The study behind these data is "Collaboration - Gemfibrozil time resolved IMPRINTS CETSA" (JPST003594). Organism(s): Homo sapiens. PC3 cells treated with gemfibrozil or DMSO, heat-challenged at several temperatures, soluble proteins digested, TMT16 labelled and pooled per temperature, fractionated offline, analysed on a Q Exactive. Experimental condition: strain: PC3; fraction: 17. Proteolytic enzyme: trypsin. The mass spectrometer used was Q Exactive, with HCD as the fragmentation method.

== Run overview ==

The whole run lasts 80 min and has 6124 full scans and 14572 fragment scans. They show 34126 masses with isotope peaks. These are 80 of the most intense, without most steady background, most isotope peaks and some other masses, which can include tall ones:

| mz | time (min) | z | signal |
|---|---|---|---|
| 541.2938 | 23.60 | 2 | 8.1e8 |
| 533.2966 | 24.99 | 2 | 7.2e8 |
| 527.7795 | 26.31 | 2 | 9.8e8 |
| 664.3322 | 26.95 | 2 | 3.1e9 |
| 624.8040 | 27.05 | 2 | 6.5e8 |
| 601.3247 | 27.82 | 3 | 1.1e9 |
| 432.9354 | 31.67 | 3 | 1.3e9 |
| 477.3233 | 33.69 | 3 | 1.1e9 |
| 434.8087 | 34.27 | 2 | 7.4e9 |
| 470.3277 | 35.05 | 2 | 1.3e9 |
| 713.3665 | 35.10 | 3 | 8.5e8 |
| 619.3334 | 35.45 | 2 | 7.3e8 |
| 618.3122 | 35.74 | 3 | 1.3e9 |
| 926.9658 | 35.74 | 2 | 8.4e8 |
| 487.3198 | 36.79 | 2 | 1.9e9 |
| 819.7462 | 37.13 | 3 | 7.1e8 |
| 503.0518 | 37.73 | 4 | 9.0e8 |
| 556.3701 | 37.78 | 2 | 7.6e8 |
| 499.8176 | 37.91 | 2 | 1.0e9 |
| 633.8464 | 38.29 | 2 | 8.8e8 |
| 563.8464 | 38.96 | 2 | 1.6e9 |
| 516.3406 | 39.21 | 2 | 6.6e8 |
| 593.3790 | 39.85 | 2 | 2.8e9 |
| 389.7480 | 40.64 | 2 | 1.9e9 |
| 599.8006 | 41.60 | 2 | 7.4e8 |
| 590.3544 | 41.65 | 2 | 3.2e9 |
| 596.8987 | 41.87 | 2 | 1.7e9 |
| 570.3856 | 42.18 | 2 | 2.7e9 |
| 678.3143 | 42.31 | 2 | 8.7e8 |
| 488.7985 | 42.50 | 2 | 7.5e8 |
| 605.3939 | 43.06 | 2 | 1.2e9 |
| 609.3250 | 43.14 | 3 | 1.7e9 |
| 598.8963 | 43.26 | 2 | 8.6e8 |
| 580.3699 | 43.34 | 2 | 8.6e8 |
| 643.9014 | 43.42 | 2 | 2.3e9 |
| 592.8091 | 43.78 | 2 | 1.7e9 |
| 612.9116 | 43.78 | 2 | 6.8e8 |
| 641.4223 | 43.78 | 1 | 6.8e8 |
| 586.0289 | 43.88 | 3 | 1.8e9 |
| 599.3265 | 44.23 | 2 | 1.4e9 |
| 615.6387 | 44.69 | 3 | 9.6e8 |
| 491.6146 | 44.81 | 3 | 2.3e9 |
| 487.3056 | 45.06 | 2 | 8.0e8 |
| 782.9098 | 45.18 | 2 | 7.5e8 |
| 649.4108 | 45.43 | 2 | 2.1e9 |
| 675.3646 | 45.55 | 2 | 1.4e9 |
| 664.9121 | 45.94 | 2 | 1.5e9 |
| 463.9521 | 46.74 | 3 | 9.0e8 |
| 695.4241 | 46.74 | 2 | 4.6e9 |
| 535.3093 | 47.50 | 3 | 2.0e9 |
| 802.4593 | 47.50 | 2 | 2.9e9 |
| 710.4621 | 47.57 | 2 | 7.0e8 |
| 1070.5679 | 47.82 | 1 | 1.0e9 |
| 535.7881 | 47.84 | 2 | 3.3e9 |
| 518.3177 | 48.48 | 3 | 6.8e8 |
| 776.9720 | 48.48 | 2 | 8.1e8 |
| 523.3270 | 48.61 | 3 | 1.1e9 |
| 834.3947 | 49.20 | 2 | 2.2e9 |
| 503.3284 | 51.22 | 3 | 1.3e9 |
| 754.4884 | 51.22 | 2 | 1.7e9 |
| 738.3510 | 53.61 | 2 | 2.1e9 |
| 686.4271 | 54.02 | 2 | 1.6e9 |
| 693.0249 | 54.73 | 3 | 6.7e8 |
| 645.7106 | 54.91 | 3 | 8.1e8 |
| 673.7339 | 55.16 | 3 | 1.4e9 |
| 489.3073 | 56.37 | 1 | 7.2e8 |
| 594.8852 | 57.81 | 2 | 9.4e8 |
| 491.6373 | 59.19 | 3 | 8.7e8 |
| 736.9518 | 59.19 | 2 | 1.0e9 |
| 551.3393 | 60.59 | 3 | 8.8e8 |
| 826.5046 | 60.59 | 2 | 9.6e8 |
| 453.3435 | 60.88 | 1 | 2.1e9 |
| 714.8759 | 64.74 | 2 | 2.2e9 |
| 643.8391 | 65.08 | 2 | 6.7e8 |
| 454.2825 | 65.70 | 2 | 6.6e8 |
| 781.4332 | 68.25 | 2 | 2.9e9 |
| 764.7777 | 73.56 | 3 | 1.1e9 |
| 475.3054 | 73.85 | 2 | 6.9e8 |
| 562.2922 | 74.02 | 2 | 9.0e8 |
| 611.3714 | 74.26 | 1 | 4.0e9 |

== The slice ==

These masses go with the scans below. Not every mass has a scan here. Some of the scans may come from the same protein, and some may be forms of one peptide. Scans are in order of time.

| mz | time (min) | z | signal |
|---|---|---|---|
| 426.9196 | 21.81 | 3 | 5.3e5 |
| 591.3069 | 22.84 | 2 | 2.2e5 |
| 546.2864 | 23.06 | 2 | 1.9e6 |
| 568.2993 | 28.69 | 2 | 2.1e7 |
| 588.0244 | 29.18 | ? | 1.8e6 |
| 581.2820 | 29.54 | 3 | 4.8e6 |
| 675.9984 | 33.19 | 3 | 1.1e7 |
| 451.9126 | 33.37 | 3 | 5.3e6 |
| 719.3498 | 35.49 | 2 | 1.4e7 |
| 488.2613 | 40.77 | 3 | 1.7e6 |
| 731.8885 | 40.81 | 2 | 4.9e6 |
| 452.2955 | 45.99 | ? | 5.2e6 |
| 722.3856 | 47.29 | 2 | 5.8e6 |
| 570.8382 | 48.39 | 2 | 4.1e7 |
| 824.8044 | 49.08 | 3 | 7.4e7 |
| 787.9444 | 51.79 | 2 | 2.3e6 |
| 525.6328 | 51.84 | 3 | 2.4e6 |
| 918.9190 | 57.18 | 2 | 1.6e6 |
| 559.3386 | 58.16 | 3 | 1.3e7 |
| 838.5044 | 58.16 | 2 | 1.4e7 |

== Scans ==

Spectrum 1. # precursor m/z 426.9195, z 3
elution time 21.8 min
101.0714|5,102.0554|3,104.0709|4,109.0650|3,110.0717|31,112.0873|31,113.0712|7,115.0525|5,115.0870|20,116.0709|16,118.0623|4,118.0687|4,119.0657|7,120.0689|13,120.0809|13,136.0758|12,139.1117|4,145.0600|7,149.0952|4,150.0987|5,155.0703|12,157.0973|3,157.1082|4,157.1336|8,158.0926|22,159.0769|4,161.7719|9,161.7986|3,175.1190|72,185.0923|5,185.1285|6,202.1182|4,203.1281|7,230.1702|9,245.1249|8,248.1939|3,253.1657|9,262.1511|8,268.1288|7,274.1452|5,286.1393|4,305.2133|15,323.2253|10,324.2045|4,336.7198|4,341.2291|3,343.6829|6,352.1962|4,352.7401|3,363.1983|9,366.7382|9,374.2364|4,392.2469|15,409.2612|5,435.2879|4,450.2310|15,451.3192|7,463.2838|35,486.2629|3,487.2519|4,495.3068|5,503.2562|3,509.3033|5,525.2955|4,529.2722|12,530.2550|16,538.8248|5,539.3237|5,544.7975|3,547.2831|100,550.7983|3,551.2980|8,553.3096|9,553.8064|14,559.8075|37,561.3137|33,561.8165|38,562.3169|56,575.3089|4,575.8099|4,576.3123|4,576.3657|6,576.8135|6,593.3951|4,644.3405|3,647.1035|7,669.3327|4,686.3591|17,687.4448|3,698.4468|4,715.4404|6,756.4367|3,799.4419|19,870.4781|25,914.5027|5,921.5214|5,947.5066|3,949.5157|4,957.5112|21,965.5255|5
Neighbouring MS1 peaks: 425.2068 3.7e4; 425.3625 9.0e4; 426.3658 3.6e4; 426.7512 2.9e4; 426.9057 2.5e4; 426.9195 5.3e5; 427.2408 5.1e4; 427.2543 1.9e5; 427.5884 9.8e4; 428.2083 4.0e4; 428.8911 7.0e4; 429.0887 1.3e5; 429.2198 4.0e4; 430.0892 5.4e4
Putative peptide: (tmtpro)-SALRPSTSR
How sure: 99%
Protein: Vimentin (VIM, P08670)
Assignments: y1 at 175.1190, y2 at 262.1511, y3 at 363.1983, y4 at 450.2310, y5 at 547.2831, y5 2+ at 274.1452, y6 2+ at 352.1962, b1 at 392.2469, b2 at 463.2838, b3 at 576.3657, b4 2+ at 366.7382, b7 2+ at 509.3033, y1-H2O at 157.1082, y1-NH3 at 158.0926, y2-NH3 at 245.1249, y5-H2O at 529.2722, y5-NH3 at 530.2550, y6-NH3 at 686.3591, y6-NH3 2+ at 343.6829, y7-NH3 at 799.4419, y8-NH3 at 870.4781, b4-NH3 at 715.4404, a2 at 435.2879, internal-PST-H2O at 268.1288, internal-PST at 286.1393, internal-ALR at 341.2291, imm R-NH3 at 112.0873, cleaved tag at 305.2133

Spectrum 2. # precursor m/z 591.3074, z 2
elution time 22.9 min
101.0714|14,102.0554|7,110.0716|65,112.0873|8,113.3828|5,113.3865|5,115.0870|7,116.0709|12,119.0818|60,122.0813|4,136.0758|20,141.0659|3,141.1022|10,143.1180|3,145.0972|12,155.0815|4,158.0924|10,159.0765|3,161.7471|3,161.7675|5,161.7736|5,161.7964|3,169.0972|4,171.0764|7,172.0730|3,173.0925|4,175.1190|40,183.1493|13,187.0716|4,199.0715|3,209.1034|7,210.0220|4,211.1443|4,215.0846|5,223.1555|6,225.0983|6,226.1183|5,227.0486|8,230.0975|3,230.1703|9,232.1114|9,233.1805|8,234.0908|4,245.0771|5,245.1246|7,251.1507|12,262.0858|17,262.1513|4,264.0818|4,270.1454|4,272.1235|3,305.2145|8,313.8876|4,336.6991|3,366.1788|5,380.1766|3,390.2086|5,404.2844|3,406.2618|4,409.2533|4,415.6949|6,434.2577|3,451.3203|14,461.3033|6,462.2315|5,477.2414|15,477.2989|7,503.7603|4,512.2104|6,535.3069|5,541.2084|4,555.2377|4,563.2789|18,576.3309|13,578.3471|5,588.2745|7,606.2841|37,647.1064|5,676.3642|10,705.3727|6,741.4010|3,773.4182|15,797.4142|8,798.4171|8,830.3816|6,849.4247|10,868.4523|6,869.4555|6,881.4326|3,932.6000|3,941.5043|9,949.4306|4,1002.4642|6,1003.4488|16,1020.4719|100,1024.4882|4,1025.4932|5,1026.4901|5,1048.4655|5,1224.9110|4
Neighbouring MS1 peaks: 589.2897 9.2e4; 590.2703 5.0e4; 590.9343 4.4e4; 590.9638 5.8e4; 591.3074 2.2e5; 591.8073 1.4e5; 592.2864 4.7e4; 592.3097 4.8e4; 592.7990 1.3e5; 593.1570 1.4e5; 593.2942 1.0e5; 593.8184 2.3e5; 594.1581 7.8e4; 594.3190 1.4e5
Putative peptide: (tmtpro)-GVDESGASR
How sure: 99%
Protein: Heat shock 70 kDa protein 14 (HSPA14, Q0VDF9)
Assignments: y1 at 175.1190, y2 at 262.1513, y4 at 390.2086, y5 at 477.2414, y6 at 606.2841, b2 at 461.3033, b3 at 576.3309, b4 at 705.3727, b6 at 849.4247, y1-NH3 at 158.0924, y2-NH3 at 245.1246, y6-H2O at 588.2745, imm E at 102.0554, imm R-NH3 at 112.0873, cleaved tag at 305.2145

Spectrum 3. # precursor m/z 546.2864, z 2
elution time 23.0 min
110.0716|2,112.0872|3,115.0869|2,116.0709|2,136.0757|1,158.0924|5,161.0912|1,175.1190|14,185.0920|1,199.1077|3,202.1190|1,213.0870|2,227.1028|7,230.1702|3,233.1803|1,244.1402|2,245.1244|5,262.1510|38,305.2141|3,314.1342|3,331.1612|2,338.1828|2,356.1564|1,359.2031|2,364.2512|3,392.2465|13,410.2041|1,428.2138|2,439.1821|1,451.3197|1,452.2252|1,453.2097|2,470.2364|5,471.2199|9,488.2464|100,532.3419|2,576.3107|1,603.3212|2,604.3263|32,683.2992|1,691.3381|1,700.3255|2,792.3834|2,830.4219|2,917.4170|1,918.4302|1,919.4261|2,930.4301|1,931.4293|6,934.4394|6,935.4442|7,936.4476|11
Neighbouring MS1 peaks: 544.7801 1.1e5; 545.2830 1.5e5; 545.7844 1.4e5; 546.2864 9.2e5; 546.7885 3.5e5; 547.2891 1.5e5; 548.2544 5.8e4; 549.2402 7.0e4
Putative peptide: (tmtpro)-SPDPESR
How sure: 90%
Protein: Solute carrier family 12 member 5 (SLC12A5, Q9H2X9)
Assignments: y1 at 175.1190, y2 at 262.1510, y4 at 488.2464, y6 at 700.3255, b1 at 392.2465, b3 at 604.3263, b5 at 830.4219, y1-NH3 at 158.0924, y2-H2O at 244.1402, y2-NH3 at 245.1244, y4-H2O at 470.2364, y4-NH3 at 471.2199, y6-NH3 at 683.2992, a1 at 364.2512, internal-PD-CO at 185.0920, internal-PE-CO at 199.1077, internal-PD at 213.0870, internal-PE at 227.1028, internal-PES at 314.1342, internal-PDPE at 439.1821, imm R-NH3 at 112.0872, cleaved tag at 305.2141

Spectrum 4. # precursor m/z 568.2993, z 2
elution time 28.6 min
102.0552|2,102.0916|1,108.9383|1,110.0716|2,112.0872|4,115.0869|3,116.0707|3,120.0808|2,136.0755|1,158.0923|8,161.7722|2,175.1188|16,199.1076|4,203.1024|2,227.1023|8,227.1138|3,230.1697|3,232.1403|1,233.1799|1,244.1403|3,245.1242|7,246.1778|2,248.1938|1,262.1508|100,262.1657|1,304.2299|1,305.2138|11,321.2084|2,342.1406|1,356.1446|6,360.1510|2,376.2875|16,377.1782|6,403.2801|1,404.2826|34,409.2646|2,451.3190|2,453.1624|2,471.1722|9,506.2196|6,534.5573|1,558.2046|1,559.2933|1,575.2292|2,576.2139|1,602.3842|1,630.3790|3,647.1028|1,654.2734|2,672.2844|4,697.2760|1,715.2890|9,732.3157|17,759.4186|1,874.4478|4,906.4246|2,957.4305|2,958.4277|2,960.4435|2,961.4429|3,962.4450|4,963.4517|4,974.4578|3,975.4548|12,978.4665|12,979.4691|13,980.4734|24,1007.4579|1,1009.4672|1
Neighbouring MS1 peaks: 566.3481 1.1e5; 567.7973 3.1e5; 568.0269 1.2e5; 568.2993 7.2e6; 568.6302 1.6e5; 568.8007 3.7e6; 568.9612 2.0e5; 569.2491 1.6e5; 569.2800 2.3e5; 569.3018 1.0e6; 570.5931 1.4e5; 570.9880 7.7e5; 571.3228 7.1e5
Putative peptide: (tmtpro)-VPEEDSR
How sure: 95%
Protein: Protein HEXIM1 (HEXIM1, O94992)
Assignments: y1 at 175.1188, y2 at 262.1508, y3 at 377.1782, y4 at 506.2196, y6 at 732.3157, b1 at 404.2826, b3 at 630.3790, b4 at 759.4186, b5 at 874.4478, y1-NH3 at 158.0923, y2-H2O at 244.1403, y2-NH3 at 245.1242, y3-NH3 at 360.1510, y6-NH3 at 715.2890, a1 at 376.2875, a3 at 602.3842, p-H2O 2+ at 559.2933, internal-PE-CO at 199.1076, internal-PE at 227.1023, internal-PEE at 356.1446, internal-PEED at 471.1722, internal-PEEDS at 558.2046, imm E at 102.0552, imm R-NH3 at 112.0872, cleaved tag at 305.2138

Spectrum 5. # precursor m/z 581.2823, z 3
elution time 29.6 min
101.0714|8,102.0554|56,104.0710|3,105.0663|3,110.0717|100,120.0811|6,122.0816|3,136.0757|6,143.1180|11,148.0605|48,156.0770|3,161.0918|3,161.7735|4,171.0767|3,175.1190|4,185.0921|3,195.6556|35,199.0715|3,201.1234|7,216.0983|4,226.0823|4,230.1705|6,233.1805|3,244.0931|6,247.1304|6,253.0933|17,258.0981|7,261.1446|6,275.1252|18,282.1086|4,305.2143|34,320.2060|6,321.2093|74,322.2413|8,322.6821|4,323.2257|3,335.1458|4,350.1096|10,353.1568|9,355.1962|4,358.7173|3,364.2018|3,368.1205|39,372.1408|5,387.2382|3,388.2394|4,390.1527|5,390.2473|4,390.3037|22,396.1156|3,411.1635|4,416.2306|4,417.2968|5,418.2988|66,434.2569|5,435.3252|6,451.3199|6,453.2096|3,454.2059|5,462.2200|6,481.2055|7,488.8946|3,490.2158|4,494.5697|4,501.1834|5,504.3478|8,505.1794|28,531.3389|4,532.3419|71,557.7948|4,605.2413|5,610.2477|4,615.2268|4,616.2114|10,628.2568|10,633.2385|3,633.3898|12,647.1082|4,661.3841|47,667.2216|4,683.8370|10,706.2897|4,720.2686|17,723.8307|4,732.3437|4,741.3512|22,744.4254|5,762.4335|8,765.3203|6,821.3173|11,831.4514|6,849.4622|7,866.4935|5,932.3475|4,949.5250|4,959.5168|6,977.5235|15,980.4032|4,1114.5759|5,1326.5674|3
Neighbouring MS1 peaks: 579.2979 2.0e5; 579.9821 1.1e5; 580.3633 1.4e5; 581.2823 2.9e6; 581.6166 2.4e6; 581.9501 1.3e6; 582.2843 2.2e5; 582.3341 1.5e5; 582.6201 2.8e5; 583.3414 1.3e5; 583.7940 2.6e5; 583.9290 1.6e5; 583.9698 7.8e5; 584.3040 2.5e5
Putative peptide: (tmtpro)-INETSQHHDDLE
How sure: 99%
Protein: Vimentin (VIM, P08670)
Assignments: y1 at 148.0605, y2 at 261.1446, y5 at 628.2568, y6 at 765.3203, y8 at 980.4032, b1 at 418.2988, b2 at 532.3419, b3 at 661.3841, b4 at 762.4335, b5 at 849.4622, b6 at 977.5235, b7 at 1114.5759, b7 2+ at 557.7948, b9 2+ at 683.8370, b10 2+ at 741.3512, y5-H2O at 610.2477, b4-H2O at 744.4254, b5-H2O at 831.4514, b6-H2O at 959.5168, b10-H2O 2+ at 732.3437, a1 at 390.3037, a2 at 504.3478, a3 at 633.3898, a6 at 949.5250, internal-SQ at 216.0983, internal-NE-H2O at 226.0823, internal-NE at 244.0931, internal-HH-CO at 247.1304, internal-HD at 253.0933, internal-HH at 275.1252, internal-SQH-H2O at 335.1458, internal-SQH at 353.1568, internal-HDD at 368.1205, internal-HHD at 390.1527, internal-TSQH at 454.2059, internal-HDDL at 481.2055, internal-SQHH at 490.2158, internal-HHDD at 505.1794, imm Q at 101.0714, imm E at 102.0554, imm H at 110.0717, cleaved tag at 305.2143

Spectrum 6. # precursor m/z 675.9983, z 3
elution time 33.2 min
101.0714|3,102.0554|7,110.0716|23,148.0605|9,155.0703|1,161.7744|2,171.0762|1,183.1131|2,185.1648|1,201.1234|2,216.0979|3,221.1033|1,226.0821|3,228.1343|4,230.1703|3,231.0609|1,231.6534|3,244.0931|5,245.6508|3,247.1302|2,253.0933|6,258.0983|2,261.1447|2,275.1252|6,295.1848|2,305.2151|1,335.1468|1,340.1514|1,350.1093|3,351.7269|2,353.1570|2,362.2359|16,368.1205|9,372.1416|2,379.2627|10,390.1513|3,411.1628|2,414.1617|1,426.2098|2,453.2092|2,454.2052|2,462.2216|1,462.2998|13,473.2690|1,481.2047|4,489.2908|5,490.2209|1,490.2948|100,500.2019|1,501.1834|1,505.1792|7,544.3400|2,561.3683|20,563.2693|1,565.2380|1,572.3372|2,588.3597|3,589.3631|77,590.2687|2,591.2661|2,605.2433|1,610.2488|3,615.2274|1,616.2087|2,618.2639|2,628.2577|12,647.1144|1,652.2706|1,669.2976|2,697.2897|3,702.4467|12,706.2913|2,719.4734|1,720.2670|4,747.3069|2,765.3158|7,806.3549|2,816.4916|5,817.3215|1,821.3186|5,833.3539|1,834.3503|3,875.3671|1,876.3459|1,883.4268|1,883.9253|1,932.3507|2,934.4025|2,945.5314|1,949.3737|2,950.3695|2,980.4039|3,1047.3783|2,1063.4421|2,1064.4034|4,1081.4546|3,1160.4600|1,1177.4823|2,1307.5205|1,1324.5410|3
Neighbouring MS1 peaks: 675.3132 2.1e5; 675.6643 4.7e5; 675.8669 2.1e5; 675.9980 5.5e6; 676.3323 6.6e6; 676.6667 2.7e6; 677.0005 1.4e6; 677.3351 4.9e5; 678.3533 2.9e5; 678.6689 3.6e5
Compared with scan 5, this peptide measures about 284.15 Da heavier. Recurring here: scan 5's y1, y2, y5, y6 and y8. Shifted by that mass, divided by the ion's charge: that scan's b1 to 702.4467 (b4 here), b2 to 816.4916 (b5 here), b3 to 945.5314 (b6 here), b10 2+ to 883.4268 (b13 2+ here).
Putative peptide: (tmtpro)-GQVINETSQHHDDLE
How sure: 99%
Protein: Vimentin (VIM, P08670)
Assignments: y1 at 148.0605, y2 at 261.1447, y5 at 628.2577, y6 at 765.3158, y8 at 980.4039, y9 at 1081.4546, y11 at 1324.5410, b1 at 362.2359, b2 at 490.2948, b3 at 589.3631, b4 at 702.4467, b5 at 816.4916, b6 at 945.5314, b13 2+ at 883.4268, y5-H2O at 610.2488, y6-H2O at 747.3069, y7-H2O at 875.3671, y7-NH3 at 876.3459, y9-H2O at 1063.4421, y11-NH3 at 1307.5205, b2-NH3 at 473.2690, b3-NH3 at 572.3372, a2 at 462.2998, a3 at 561.3683, internal-SQ at 216.0979, internal-NE-H2O at 226.0821, internal-QV at 228.1343, internal-DD at 231.0609, internal-NE at 244.0931, internal-HH-CO at 247.1302, internal-HD at 253.0933, internal-HH at 275.1252, internal-SQH-H2O at 335.1468, internal-SQH at 353.1570, internal-HDD at 368.1205, internal-HHD at 390.1513, internal-TSQH at 454.2052, internal-HDDL at 481.2047, internal-HHDD at 505.1792, imm Q at 101.0714, imm E at 102.0554, imm H at 110.0716, cleaved tag at 305.2151, b13 2+ isotope at 883.9253

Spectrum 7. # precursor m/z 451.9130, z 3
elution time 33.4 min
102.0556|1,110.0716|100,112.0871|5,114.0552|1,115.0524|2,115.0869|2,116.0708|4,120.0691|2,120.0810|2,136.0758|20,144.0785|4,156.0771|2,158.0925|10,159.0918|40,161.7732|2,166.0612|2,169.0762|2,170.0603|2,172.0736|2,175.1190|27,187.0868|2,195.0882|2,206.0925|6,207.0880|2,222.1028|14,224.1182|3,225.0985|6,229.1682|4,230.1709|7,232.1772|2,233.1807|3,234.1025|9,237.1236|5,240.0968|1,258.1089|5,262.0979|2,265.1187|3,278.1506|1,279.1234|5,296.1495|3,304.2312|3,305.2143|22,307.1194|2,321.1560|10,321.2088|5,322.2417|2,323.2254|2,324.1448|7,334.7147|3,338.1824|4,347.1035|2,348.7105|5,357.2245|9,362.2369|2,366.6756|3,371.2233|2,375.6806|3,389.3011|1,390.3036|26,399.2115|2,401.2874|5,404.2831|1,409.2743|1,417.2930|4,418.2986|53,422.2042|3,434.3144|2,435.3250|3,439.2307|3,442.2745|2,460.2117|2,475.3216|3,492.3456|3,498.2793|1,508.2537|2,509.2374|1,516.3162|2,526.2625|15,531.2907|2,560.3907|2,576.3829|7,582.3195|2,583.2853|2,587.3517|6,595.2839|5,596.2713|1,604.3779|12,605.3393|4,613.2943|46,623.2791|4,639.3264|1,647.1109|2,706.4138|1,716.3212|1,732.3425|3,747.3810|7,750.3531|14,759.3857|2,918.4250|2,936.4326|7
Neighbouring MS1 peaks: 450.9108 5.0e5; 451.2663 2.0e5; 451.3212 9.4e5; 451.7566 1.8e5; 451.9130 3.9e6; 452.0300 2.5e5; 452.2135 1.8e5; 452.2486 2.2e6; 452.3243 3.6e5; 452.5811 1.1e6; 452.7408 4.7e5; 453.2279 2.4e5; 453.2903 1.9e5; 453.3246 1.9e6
Putative peptide: (tmtpro)-IWHSSTYR
How sure: 99%
Protein: Coatomer subunit beta' (COPB2, P35606)
Assignments: y1 at 175.1190, y2 at 338.1824, y3 at 439.2307, y4 at 526.2625, y5 at 613.2943, y6 at 750.3531, y6 2+ at 375.6806, y7 at 936.4326, b1 at 418.2986, b2 at 604.3779, b3 2+ at 371.2233, y1-NH3 at 158.0925, y2-NH3 at 321.1560, y3-NH3 at 422.2042, y4-H2O at 508.2537, y4-NH3 at 509.2374, y5-H2O at 595.2839, y5-NH3 at 596.2713, y6-H2O at 732.3425, y6-H2O 2+ at 366.6756, y7-H2O at 918.4250, y7-NH3 2+ at 460.2117, a1 at 390.3036, a2 at 576.3829, internal-HS-H2O at 207.0880, internal-HS at 225.0985, internal-TY-CO at 237.1236, internal-TY at 265.1187, internal-WH-CO at 296.1495, internal-WH at 324.1448, imm H at 110.0716, imm R-NH3 at 112.0871, imm Y at 136.0758, imm W at 159.0918, cleaved tag at 305.2143

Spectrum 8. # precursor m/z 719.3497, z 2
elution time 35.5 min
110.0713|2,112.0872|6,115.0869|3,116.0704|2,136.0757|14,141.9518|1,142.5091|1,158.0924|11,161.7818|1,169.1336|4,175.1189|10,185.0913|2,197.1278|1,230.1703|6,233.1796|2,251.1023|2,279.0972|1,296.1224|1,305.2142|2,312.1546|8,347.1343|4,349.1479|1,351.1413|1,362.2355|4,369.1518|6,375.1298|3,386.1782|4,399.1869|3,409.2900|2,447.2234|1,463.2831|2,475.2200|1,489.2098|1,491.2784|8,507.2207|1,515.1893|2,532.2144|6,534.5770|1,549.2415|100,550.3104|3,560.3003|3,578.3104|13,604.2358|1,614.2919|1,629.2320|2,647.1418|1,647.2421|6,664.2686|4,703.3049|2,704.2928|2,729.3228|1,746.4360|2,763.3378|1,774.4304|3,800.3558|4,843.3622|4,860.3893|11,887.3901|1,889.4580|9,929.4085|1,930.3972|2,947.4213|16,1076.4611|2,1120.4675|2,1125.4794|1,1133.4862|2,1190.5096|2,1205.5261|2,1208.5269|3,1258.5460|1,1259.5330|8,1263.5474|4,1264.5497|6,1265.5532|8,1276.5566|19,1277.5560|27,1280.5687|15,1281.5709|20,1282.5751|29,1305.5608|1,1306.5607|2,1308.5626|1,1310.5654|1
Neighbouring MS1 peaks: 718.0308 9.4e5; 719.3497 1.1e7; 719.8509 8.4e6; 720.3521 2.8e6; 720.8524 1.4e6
Putative peptide: unknown

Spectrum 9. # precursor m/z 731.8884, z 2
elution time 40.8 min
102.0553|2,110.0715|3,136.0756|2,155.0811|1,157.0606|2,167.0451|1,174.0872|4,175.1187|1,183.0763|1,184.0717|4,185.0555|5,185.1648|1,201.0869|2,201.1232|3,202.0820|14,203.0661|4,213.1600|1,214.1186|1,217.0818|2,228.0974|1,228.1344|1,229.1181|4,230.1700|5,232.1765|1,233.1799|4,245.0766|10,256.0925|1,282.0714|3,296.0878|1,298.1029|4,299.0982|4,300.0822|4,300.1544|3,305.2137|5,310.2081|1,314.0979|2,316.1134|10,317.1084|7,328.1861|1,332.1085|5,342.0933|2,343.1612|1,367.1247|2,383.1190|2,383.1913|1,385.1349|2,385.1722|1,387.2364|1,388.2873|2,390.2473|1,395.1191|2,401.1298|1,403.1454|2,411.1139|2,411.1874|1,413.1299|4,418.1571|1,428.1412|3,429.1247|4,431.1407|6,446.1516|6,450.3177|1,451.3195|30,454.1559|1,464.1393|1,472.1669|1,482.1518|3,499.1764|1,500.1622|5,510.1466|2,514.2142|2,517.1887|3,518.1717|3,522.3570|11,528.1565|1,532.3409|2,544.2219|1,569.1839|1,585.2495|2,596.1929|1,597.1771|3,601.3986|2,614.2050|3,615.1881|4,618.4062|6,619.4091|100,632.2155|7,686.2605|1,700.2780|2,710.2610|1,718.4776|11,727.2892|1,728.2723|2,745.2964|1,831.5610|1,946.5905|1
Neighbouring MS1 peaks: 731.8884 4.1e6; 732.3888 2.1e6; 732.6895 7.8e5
Putative peptide: NSDEADLVPAK(tmtpro)
How sure: 99%
Protein: Chromobox protein homolog 1 (CBX1, P83916)
Assignments: y1 at 451.3195, y2 at 522.3570, y3 at 619.4091, y4 at 718.4776, y5 at 831.5610, y6 at 946.5905, b2 at 202.0820, b3 at 317.1084, b4 at 446.1516, b5 at 517.1887, b6 at 632.2155, b7 at 745.2964, y3-H2O at 601.3986, b2-H2O at 184.0717, b2-NH3 at 185.0555, b3-H2O at 299.0982, b3-NH3 at 300.0822, b4-H2O at 428.1412, b4-NH3 at 429.1247, b5-H2O at 499.1764, b5-NH3 at 500.1622, b6-H2O at 614.2050, b6-NH3 at 615.1881, b7-H2O at 727.2892, b7-NH3 at 728.2723, a2 at 174.0872, a4 at 418.1571, internal-EA-H2O at 183.0763, internal-LV-CO at 185.1648, internal-EA at 201.0869, internal-DL-CO at 201.1232, internal-SD at 203.0661, internal-LV at 213.1600, internal-DE-CO at 217.0818, internal-DL at 229.1181, internal-DE at 245.0766, internal-DEA-H2O at 298.1029, internal-ADL at 300.1544, internal-SDE-H2O at 314.0979, internal-DEA at 316.1134, internal-DLV at 328.1861, internal-SDE at 332.1085, internal-SDEA at 403.1454, internal-DEAD at 431.1407, imm E at 102.0553, cleaved tag at 305.2137

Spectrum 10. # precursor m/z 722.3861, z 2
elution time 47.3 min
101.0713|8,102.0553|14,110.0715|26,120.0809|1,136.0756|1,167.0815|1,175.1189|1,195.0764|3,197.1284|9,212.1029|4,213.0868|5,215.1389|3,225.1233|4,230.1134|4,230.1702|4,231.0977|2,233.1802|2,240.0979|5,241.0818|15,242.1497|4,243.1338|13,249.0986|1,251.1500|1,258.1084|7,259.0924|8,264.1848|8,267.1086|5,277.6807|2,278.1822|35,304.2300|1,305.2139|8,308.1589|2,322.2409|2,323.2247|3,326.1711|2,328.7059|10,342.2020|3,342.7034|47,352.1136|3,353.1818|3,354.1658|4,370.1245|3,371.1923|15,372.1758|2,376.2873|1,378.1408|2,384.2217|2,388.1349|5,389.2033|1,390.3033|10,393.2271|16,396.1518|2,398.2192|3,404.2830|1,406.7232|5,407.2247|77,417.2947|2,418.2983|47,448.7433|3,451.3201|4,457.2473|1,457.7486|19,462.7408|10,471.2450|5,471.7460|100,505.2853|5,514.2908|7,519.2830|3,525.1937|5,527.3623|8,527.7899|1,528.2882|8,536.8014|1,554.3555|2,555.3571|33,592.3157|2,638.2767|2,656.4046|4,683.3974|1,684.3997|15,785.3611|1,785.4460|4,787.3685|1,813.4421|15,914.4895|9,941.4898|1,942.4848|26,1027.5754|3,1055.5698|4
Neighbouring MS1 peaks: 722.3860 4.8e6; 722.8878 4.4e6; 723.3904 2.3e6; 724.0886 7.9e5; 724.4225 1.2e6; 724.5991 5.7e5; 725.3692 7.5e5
Putative peptide: (tmtpro)-LHEEEIQEL
How sure: 99%
Protein: Vimentin (VIM, P08670)
Assignments: y3 at 389.2033, b1 at 418.2983, b2 at 555.3571, b3 at 684.3997, b4 at 813.4421, b4 2+ at 407.2247, b5 at 942.4848, b5 2+ at 471.7460, b6 at 1055.5698, b6 2+ at 528.2882, b7 2+ at 592.3157, y2-H2O at 243.1338, y3-H2O at 371.1923, y3-NH3 at 372.1758, b4-H2O 2+ at 398.2192, b5-H2O 2+ at 462.7408, b6-H2O 2+ at 519.2830, a1 at 390.3033, a2 at 527.3623, a3 at 656.4046, a4 at 785.4460, a5 at 914.4895, a6 at 1027.5754, internal-QE-CO at 230.1134, internal-EE-CO at 231.0977, internal-QE-H2O at 240.0979, internal-EE-H2O at 241.0818, internal-IQ at 242.1497, internal-HE-H2O at 249.0986, internal-QE at 258.1084, internal-EE at 259.0924, internal-HE at 267.1086, internal-EEE-H2O at 370.1245, internal-HEE-H2O at 378.1408, internal-EEE at 388.1349, internal-HEE at 396.1518, internal-HEEE at 525.1937, imm Q at 101.0713, imm E at 102.0553, imm H at 110.0715, cleaved tag at 305.2139

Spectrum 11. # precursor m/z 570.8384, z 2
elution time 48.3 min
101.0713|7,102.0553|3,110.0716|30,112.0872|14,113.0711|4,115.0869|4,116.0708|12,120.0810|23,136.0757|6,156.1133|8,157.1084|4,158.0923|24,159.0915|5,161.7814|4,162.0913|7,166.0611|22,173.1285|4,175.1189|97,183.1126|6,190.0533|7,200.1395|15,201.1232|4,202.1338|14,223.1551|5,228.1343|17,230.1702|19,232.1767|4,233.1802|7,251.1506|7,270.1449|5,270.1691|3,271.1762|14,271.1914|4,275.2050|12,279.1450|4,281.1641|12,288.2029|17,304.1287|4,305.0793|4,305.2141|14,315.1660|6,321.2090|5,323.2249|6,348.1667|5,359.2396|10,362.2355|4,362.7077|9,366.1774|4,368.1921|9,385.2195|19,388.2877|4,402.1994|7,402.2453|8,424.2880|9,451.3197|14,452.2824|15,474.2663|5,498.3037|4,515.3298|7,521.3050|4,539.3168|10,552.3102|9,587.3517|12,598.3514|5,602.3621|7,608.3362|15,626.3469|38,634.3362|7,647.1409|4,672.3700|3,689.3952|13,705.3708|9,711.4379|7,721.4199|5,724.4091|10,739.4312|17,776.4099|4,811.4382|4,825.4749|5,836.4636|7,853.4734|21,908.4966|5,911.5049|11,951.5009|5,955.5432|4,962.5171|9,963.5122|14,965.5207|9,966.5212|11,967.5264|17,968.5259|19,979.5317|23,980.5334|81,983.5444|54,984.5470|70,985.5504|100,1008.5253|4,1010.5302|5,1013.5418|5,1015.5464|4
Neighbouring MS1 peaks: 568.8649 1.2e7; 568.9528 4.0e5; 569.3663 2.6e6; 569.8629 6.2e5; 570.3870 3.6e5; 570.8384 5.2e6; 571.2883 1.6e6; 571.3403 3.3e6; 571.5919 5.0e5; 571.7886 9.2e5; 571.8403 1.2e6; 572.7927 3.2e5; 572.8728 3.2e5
Putative peptide: (tmtpro)-FSSLNLR
How sure: 99%
Protein: Vimentin (VIM, P08670)
Assignments: y1 at 175.1189, y2 at 288.2029, y3 at 402.2453, y4 at 515.3298, y5 at 602.3621, y6 at 689.3952, b1 at 452.2824, b2 at 539.3168, b3 at 626.3469, b4 at 739.4312, b5 at 853.4734, y1-H2O at 157.1084, y1-NH3 at 158.0923, y2-NH3 at 271.1762, y3-NH3 at 385.2195, y4-NH3 at 498.3037, y6-NH3 at 672.3700, b2-H2O at 521.3050, b3-H2O at 608.3362, b4-H2O at 721.4199, a1 at 424.2880, a3 at 598.3514, a4 at 711.4379, a5 at 825.4749, internal-SLN at 315.1660, internal-SSLN at 402.1994, imm R-NH3 at 112.0872, imm F at 120.0810, cleaved tag at 305.2141

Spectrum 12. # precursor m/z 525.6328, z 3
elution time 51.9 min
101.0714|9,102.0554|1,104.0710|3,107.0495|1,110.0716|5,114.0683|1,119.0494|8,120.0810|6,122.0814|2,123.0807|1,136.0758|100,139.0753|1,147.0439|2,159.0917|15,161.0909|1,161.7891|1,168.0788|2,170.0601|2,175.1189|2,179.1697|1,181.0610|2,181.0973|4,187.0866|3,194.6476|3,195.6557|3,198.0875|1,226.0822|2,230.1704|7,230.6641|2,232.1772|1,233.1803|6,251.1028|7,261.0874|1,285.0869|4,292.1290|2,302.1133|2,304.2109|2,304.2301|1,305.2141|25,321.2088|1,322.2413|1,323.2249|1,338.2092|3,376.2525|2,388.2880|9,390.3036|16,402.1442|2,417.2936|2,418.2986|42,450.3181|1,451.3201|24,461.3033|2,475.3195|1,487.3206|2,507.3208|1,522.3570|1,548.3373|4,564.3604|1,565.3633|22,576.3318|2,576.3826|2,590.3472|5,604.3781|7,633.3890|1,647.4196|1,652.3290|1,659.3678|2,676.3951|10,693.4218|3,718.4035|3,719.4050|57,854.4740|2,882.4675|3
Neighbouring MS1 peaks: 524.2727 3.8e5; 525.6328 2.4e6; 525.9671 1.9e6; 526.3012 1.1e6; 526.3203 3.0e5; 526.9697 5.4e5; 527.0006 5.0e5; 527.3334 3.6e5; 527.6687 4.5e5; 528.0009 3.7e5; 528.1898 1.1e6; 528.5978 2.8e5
Putative peptide: (tmtpro)-IWDYQNK(tmtpro)
How sure: 98%
Protein: Coatomer subunit beta' (COPB2, P35606)
Assignments: y1 at 451.3201, y2 at 565.3633, y3 at 693.4218, b1 at 418.2986, b2 at 604.3781, b3 at 719.4050, b4 at 882.4675, y2-NH3 at 548.3373, y3-NH3 at 676.3951, a1 at 390.3036, a2 at 576.3826, a4 at 854.4740, internal-YQ at 292.1290, internal-WD at 302.1133, imm Q at 101.0714, imm Y at 136.0758, imm W at 159.0917, cleaved tag at 305.2141

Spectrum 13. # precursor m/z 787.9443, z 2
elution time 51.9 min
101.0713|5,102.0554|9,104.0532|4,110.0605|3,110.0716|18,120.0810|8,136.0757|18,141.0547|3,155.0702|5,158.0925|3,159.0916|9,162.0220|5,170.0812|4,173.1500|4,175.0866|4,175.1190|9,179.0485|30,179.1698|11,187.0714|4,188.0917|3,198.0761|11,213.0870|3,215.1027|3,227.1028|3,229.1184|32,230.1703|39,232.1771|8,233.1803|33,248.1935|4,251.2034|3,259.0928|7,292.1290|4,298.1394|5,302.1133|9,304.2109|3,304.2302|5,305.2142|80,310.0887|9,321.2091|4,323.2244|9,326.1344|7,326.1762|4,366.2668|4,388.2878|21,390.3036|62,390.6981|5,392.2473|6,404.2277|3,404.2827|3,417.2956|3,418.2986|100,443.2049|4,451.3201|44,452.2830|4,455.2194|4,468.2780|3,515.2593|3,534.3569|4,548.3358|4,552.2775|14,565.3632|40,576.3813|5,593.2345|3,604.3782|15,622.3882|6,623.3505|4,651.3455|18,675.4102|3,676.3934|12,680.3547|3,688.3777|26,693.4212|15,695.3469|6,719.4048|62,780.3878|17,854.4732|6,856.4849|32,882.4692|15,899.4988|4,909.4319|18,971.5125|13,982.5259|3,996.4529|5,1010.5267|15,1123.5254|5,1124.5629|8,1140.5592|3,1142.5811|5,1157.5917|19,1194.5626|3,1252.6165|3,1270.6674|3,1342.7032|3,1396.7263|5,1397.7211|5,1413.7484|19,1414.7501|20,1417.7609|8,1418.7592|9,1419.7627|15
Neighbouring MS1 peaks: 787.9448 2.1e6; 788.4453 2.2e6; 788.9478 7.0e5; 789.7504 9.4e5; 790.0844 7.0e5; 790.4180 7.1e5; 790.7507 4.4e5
Same neutral mass as scan 12, at another charge and at about the same time. The peaks in common include that scan's b1, b2, b3, b4, y1, y2 and y3.
Putative peptide: (tmtpro)-IWDYQNK(tmtpro)
How sure: 99%
Protein: Coatomer subunit beta' (COPB2, P35606)
Assignments: y1 at 451.3201, y2 at 565.3632, y3 at 693.4212, y4 at 856.4849, y5 at 971.5125, y6 at 1157.5917, b1 at 418.2986, b2 at 604.3782, b3 at 719.4048, b4 at 882.4692, b5 at 1010.5267, b6 at 1124.5629, y2-NH3 at 548.3358, y3-H2O at 675.4102, y3-NH3 at 676.3934, y6-NH3 at 1140.5592, a1 at 390.3036, a2 at 576.3813, a4 at 854.4732, a5 at 982.5259, internal-YQ at 292.1290, internal-WD at 302.1133, internal-WDYQ at 593.2345, imm Q at 101.0713, imm Y at 136.0757, imm W at 159.0916, cleaved tag at 305.2142

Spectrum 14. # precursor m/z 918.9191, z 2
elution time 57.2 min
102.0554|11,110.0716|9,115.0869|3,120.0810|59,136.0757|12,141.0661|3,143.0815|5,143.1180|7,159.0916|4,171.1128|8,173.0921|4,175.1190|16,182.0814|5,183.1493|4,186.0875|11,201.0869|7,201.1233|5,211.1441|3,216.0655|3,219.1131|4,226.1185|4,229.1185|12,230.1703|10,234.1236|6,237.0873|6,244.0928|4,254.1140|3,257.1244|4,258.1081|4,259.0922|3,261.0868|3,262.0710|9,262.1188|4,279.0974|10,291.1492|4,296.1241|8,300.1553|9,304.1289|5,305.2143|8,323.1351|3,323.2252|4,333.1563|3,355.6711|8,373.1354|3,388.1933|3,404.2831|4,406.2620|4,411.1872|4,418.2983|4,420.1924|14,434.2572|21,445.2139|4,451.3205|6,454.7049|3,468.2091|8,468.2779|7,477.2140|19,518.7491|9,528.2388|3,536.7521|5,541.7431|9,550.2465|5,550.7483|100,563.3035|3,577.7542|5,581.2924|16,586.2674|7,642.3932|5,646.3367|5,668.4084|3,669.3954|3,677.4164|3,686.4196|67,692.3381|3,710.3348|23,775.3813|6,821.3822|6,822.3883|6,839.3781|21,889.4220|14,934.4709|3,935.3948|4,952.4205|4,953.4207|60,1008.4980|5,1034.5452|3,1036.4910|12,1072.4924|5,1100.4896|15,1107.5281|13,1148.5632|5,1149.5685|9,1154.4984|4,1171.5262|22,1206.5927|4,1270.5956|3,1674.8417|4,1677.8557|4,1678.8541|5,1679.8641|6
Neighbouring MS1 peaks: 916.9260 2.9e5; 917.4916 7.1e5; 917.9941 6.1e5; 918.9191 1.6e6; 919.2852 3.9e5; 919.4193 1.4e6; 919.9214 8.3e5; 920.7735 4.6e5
Putative peptide: (tmtpro)-EM(ox)EENFAVEAANY
How sure: 99%
Protein: Vimentin (VIM, P08670)
Assignments: y1 at 182.0814, y2 at 296.1241, b1 at 434.2572, b2 at 581.2924, b3 at 710.3348, b4 at 839.3781, b5 at 953.4207, b6 at 1100.4896, b7 at 1171.5262, b8 at 1270.5956, y2-NH3 at 279.0974, b3-CH4SO at 646.3367, b4-CH4SO at 775.3813, b5-CH4SO at 889.4220, b6-CH4SO at 1036.4910, b7-CH4SO at 1107.5281, b7-NH3 at 1154.4984, b8-CH4SO at 1206.5927, a1 at 406.2620, a6 at 1072.4924, internal-AAN at 257.1244, internal-AVE at 300.1553, internal-NFA at 333.1563, internal-EEN at 373.1354, imm E at 102.0554, imm F at 120.0810, imm Y at 136.0757, cleaved tag at 305.2143

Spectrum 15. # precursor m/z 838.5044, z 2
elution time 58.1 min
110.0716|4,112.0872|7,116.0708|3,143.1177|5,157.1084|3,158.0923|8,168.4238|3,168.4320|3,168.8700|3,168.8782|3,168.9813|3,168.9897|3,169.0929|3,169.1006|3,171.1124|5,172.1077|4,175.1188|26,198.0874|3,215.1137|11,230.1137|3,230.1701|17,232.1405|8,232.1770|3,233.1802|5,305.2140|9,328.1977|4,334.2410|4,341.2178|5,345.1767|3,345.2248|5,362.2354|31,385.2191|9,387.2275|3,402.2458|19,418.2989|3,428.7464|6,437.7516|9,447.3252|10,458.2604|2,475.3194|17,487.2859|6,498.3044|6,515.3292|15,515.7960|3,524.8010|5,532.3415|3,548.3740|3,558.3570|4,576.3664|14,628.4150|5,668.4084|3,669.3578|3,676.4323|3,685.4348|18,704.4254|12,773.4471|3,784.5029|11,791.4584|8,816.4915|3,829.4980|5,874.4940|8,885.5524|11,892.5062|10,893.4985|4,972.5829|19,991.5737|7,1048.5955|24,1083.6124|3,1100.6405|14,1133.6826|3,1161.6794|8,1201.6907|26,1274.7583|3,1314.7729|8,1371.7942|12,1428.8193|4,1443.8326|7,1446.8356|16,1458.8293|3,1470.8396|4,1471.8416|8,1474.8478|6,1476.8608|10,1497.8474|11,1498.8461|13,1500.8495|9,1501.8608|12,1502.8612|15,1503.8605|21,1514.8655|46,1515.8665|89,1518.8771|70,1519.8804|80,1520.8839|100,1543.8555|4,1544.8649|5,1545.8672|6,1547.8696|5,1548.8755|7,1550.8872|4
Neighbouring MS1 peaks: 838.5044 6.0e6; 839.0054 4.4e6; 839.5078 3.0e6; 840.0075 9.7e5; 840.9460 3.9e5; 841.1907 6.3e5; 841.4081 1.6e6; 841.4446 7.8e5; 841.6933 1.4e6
Putative peptide: (tmtpro)-GLTQSTVGIIGLGR
How sure: 99%
Protein: Glyoxylate reductase/hydroxypyruvate reductase (GRHPR, Q9UBQ7)
Assignments: y1 at 175.1188, y2 at 232.1405, y3 at 345.2248, y4 at 402.2458, y5 at 515.3292, y6 at 628.4150, y7 at 685.4348, y8 at 784.5029, y9 at 885.5524, y10 at 972.5829, y11 at 1100.6405, y12 at 1201.6907, y13 at 1314.7729, b1 at 362.2354, b2 at 475.3194, b3 at 576.3664, b4 at 704.4254, b5 at 791.4584, b6 at 892.5062, b7 at 991.5737, b8 at 1048.5955, b9 at 1161.6794, b10 at 1274.7583, y1-H2O at 157.1084, y1-NH3 at 158.0923, y2-NH3 at 215.1137, y3-NH3 at 328.1977, y4-NH3 at 385.2191, y5-NH3 at 498.3044, y7-NH3 at 668.4084, y11-NH3 at 1083.6124, b3-H2O at 558.3570, b5-H2O at 773.4471, b6-H2O at 874.4940, a1 at 334.2410, a2 at 447.3252, a3 at 548.3740, a4 at 676.4323, a9 at 1133.6826, p-H2O 2+ at 829.4980, internal-GIIG at 341.2178, internal-STVG at 345.1767, imm R-NH3 at 112.0872, cleaved tag at 305.2140

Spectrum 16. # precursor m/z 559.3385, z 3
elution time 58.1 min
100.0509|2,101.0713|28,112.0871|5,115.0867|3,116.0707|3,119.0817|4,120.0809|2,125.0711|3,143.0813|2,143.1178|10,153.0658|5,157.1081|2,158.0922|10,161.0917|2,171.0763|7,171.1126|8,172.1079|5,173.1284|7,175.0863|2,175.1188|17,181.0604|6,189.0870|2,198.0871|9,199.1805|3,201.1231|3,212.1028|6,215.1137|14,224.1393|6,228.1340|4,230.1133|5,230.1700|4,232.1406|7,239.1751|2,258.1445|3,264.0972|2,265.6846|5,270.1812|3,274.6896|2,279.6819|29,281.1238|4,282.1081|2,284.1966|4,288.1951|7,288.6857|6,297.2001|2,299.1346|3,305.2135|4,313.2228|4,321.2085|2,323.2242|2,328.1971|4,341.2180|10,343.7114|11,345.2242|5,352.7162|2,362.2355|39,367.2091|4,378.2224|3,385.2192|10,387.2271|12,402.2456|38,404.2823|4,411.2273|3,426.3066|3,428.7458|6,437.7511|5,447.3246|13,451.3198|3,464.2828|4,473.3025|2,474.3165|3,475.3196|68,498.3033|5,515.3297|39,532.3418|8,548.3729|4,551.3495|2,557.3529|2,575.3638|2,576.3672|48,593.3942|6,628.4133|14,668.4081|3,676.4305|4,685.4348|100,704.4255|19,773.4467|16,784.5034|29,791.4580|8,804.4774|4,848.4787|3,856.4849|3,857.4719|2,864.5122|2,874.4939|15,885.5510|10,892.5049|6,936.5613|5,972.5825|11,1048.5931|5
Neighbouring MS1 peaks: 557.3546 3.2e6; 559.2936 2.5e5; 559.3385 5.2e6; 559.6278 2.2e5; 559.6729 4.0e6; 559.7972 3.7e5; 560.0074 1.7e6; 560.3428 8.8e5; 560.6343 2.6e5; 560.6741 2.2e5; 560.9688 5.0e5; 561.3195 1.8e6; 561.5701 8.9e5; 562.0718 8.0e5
The same neutral mass as scan 15, at another charge and at about the same time. Shared peaks include scan 15's y3, y4, y5, y6, y7, y8, y9 and y10.
Putative peptide: (tmtpro)-GLTQSTVGIIGLGR
How sure: 99%
Protein: Glyoxylate reductase/hydroxypyruvate reductase (GRHPR, Q9UBQ7)
Assignments: y1 at 175.1188, y2 at 232.1406, y3 at 345.2242, y4 at 402.2456, y5 at 515.3297, y6 at 628.4133, y7 at 685.4348, y8 at 784.5034, y9 at 885.5510, y10 at 972.5825, b1 at 362.2355, b2 at 475.3196, b3 at 576.3672, b4 at 704.4255, b5 at 791.4580, b6 at 892.5049, b8 at 1048.5931, y1-H2O at 157.1081, y1-NH3 at 158.0922, y2-NH3 at 215.1137, y3-NH3 at 328.1971, y4-NH3 at 385.2192, y5-NH3 at 498.3033, y7-NH3 at 668.4081, b5-H2O at 773.4467, b6-H2O at 874.4939, a2 at 447.3246, a3 at 548.3729, a4 at 676.4305, a6 at 864.5122, internal-GI-CO at 143.1178, internal-ST-CO at 161.0917, internal-ST-H2O at 171.0763, internal-GI at 171.1126, internal-TV-CO at 173.1284, internal-ST at 189.0870, internal-TV at 201.1231, internal-TQ-H2O at 212.1028, internal-GLG at 228.1340, internal-TQ at 230.1133, internal-TVG at 258.1445, internal-VGI at 270.1812, internal-GII at 284.1966, internal-GIIG at 341.2180, imm Q at 101.0713, imm R-NH3 at 112.0871, cleaved tag at 305.2135

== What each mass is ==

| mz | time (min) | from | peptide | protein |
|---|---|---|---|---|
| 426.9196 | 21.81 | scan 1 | (tmtpro)-SALRPSTSR | VIM |
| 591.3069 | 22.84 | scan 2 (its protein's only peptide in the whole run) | (tmtpro)-GVDESGASR | HSPA14 (rests on one peptide) |
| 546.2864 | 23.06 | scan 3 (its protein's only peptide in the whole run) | (tmtpro)-SPDPESR | SLC12A5 (rests on one peptide) |
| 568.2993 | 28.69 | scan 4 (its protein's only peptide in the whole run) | (tmtpro)-VPEEDSR | HEXIM1 (rests on one peptide) |
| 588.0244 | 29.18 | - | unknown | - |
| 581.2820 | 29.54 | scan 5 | (tmtpro)-INETSQHHDDLE | VIM |
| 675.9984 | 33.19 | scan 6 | (tmtpro)-GQVINETSQHHDDLE | VIM |
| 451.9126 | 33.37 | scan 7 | (tmtpro)-IWHSSTYR | COPB2 |
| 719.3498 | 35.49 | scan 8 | unknown | - |
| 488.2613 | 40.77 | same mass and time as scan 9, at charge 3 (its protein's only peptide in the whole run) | NSDEADLVPAK(tmtpro) | CBX1 (rests on one peptide) |
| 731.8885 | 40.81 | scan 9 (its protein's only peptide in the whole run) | NSDEADLVPAK(tmtpro) | CBX1 (rests on one peptide) |
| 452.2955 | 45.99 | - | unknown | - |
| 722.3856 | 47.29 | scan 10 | (tmtpro)-LHEEEIQEL | VIM |
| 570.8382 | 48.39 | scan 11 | (tmtpro)-FSSLNLR | VIM |
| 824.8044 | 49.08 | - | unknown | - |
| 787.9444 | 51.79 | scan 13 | (tmtpro)-IWDYQNK(tmtpro) | COPB2 |
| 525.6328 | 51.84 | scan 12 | (tmtpro)-IWDYQNK(tmtpro) | COPB2 |
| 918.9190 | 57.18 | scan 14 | (tmtpro)-EM(ox)EENFAVEAANY | VIM |
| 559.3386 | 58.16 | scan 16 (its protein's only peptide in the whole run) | (tmtpro)-GLTQSTVGIIGLGR | GRHPR (rests on one peptide) |
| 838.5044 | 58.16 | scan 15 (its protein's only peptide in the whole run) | (tmtpro)-GLTQSTVGIIGLGR | GRHPR (rests on one peptide) |

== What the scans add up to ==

- Scans 1, 5, 6, 10, 11 and 14: 6 peptides of Vimentin (VIM, P08670). These scans cover residues 42-50, 237-245, 346-358, 418-424 and 452-466 of its 466 residues.
- Scans 7, 12 and 13: 2 peptides of Coatomer subunit beta' (COPB2, P35606). These scans cover residues 213-219 and 255-262 of its 906 residues.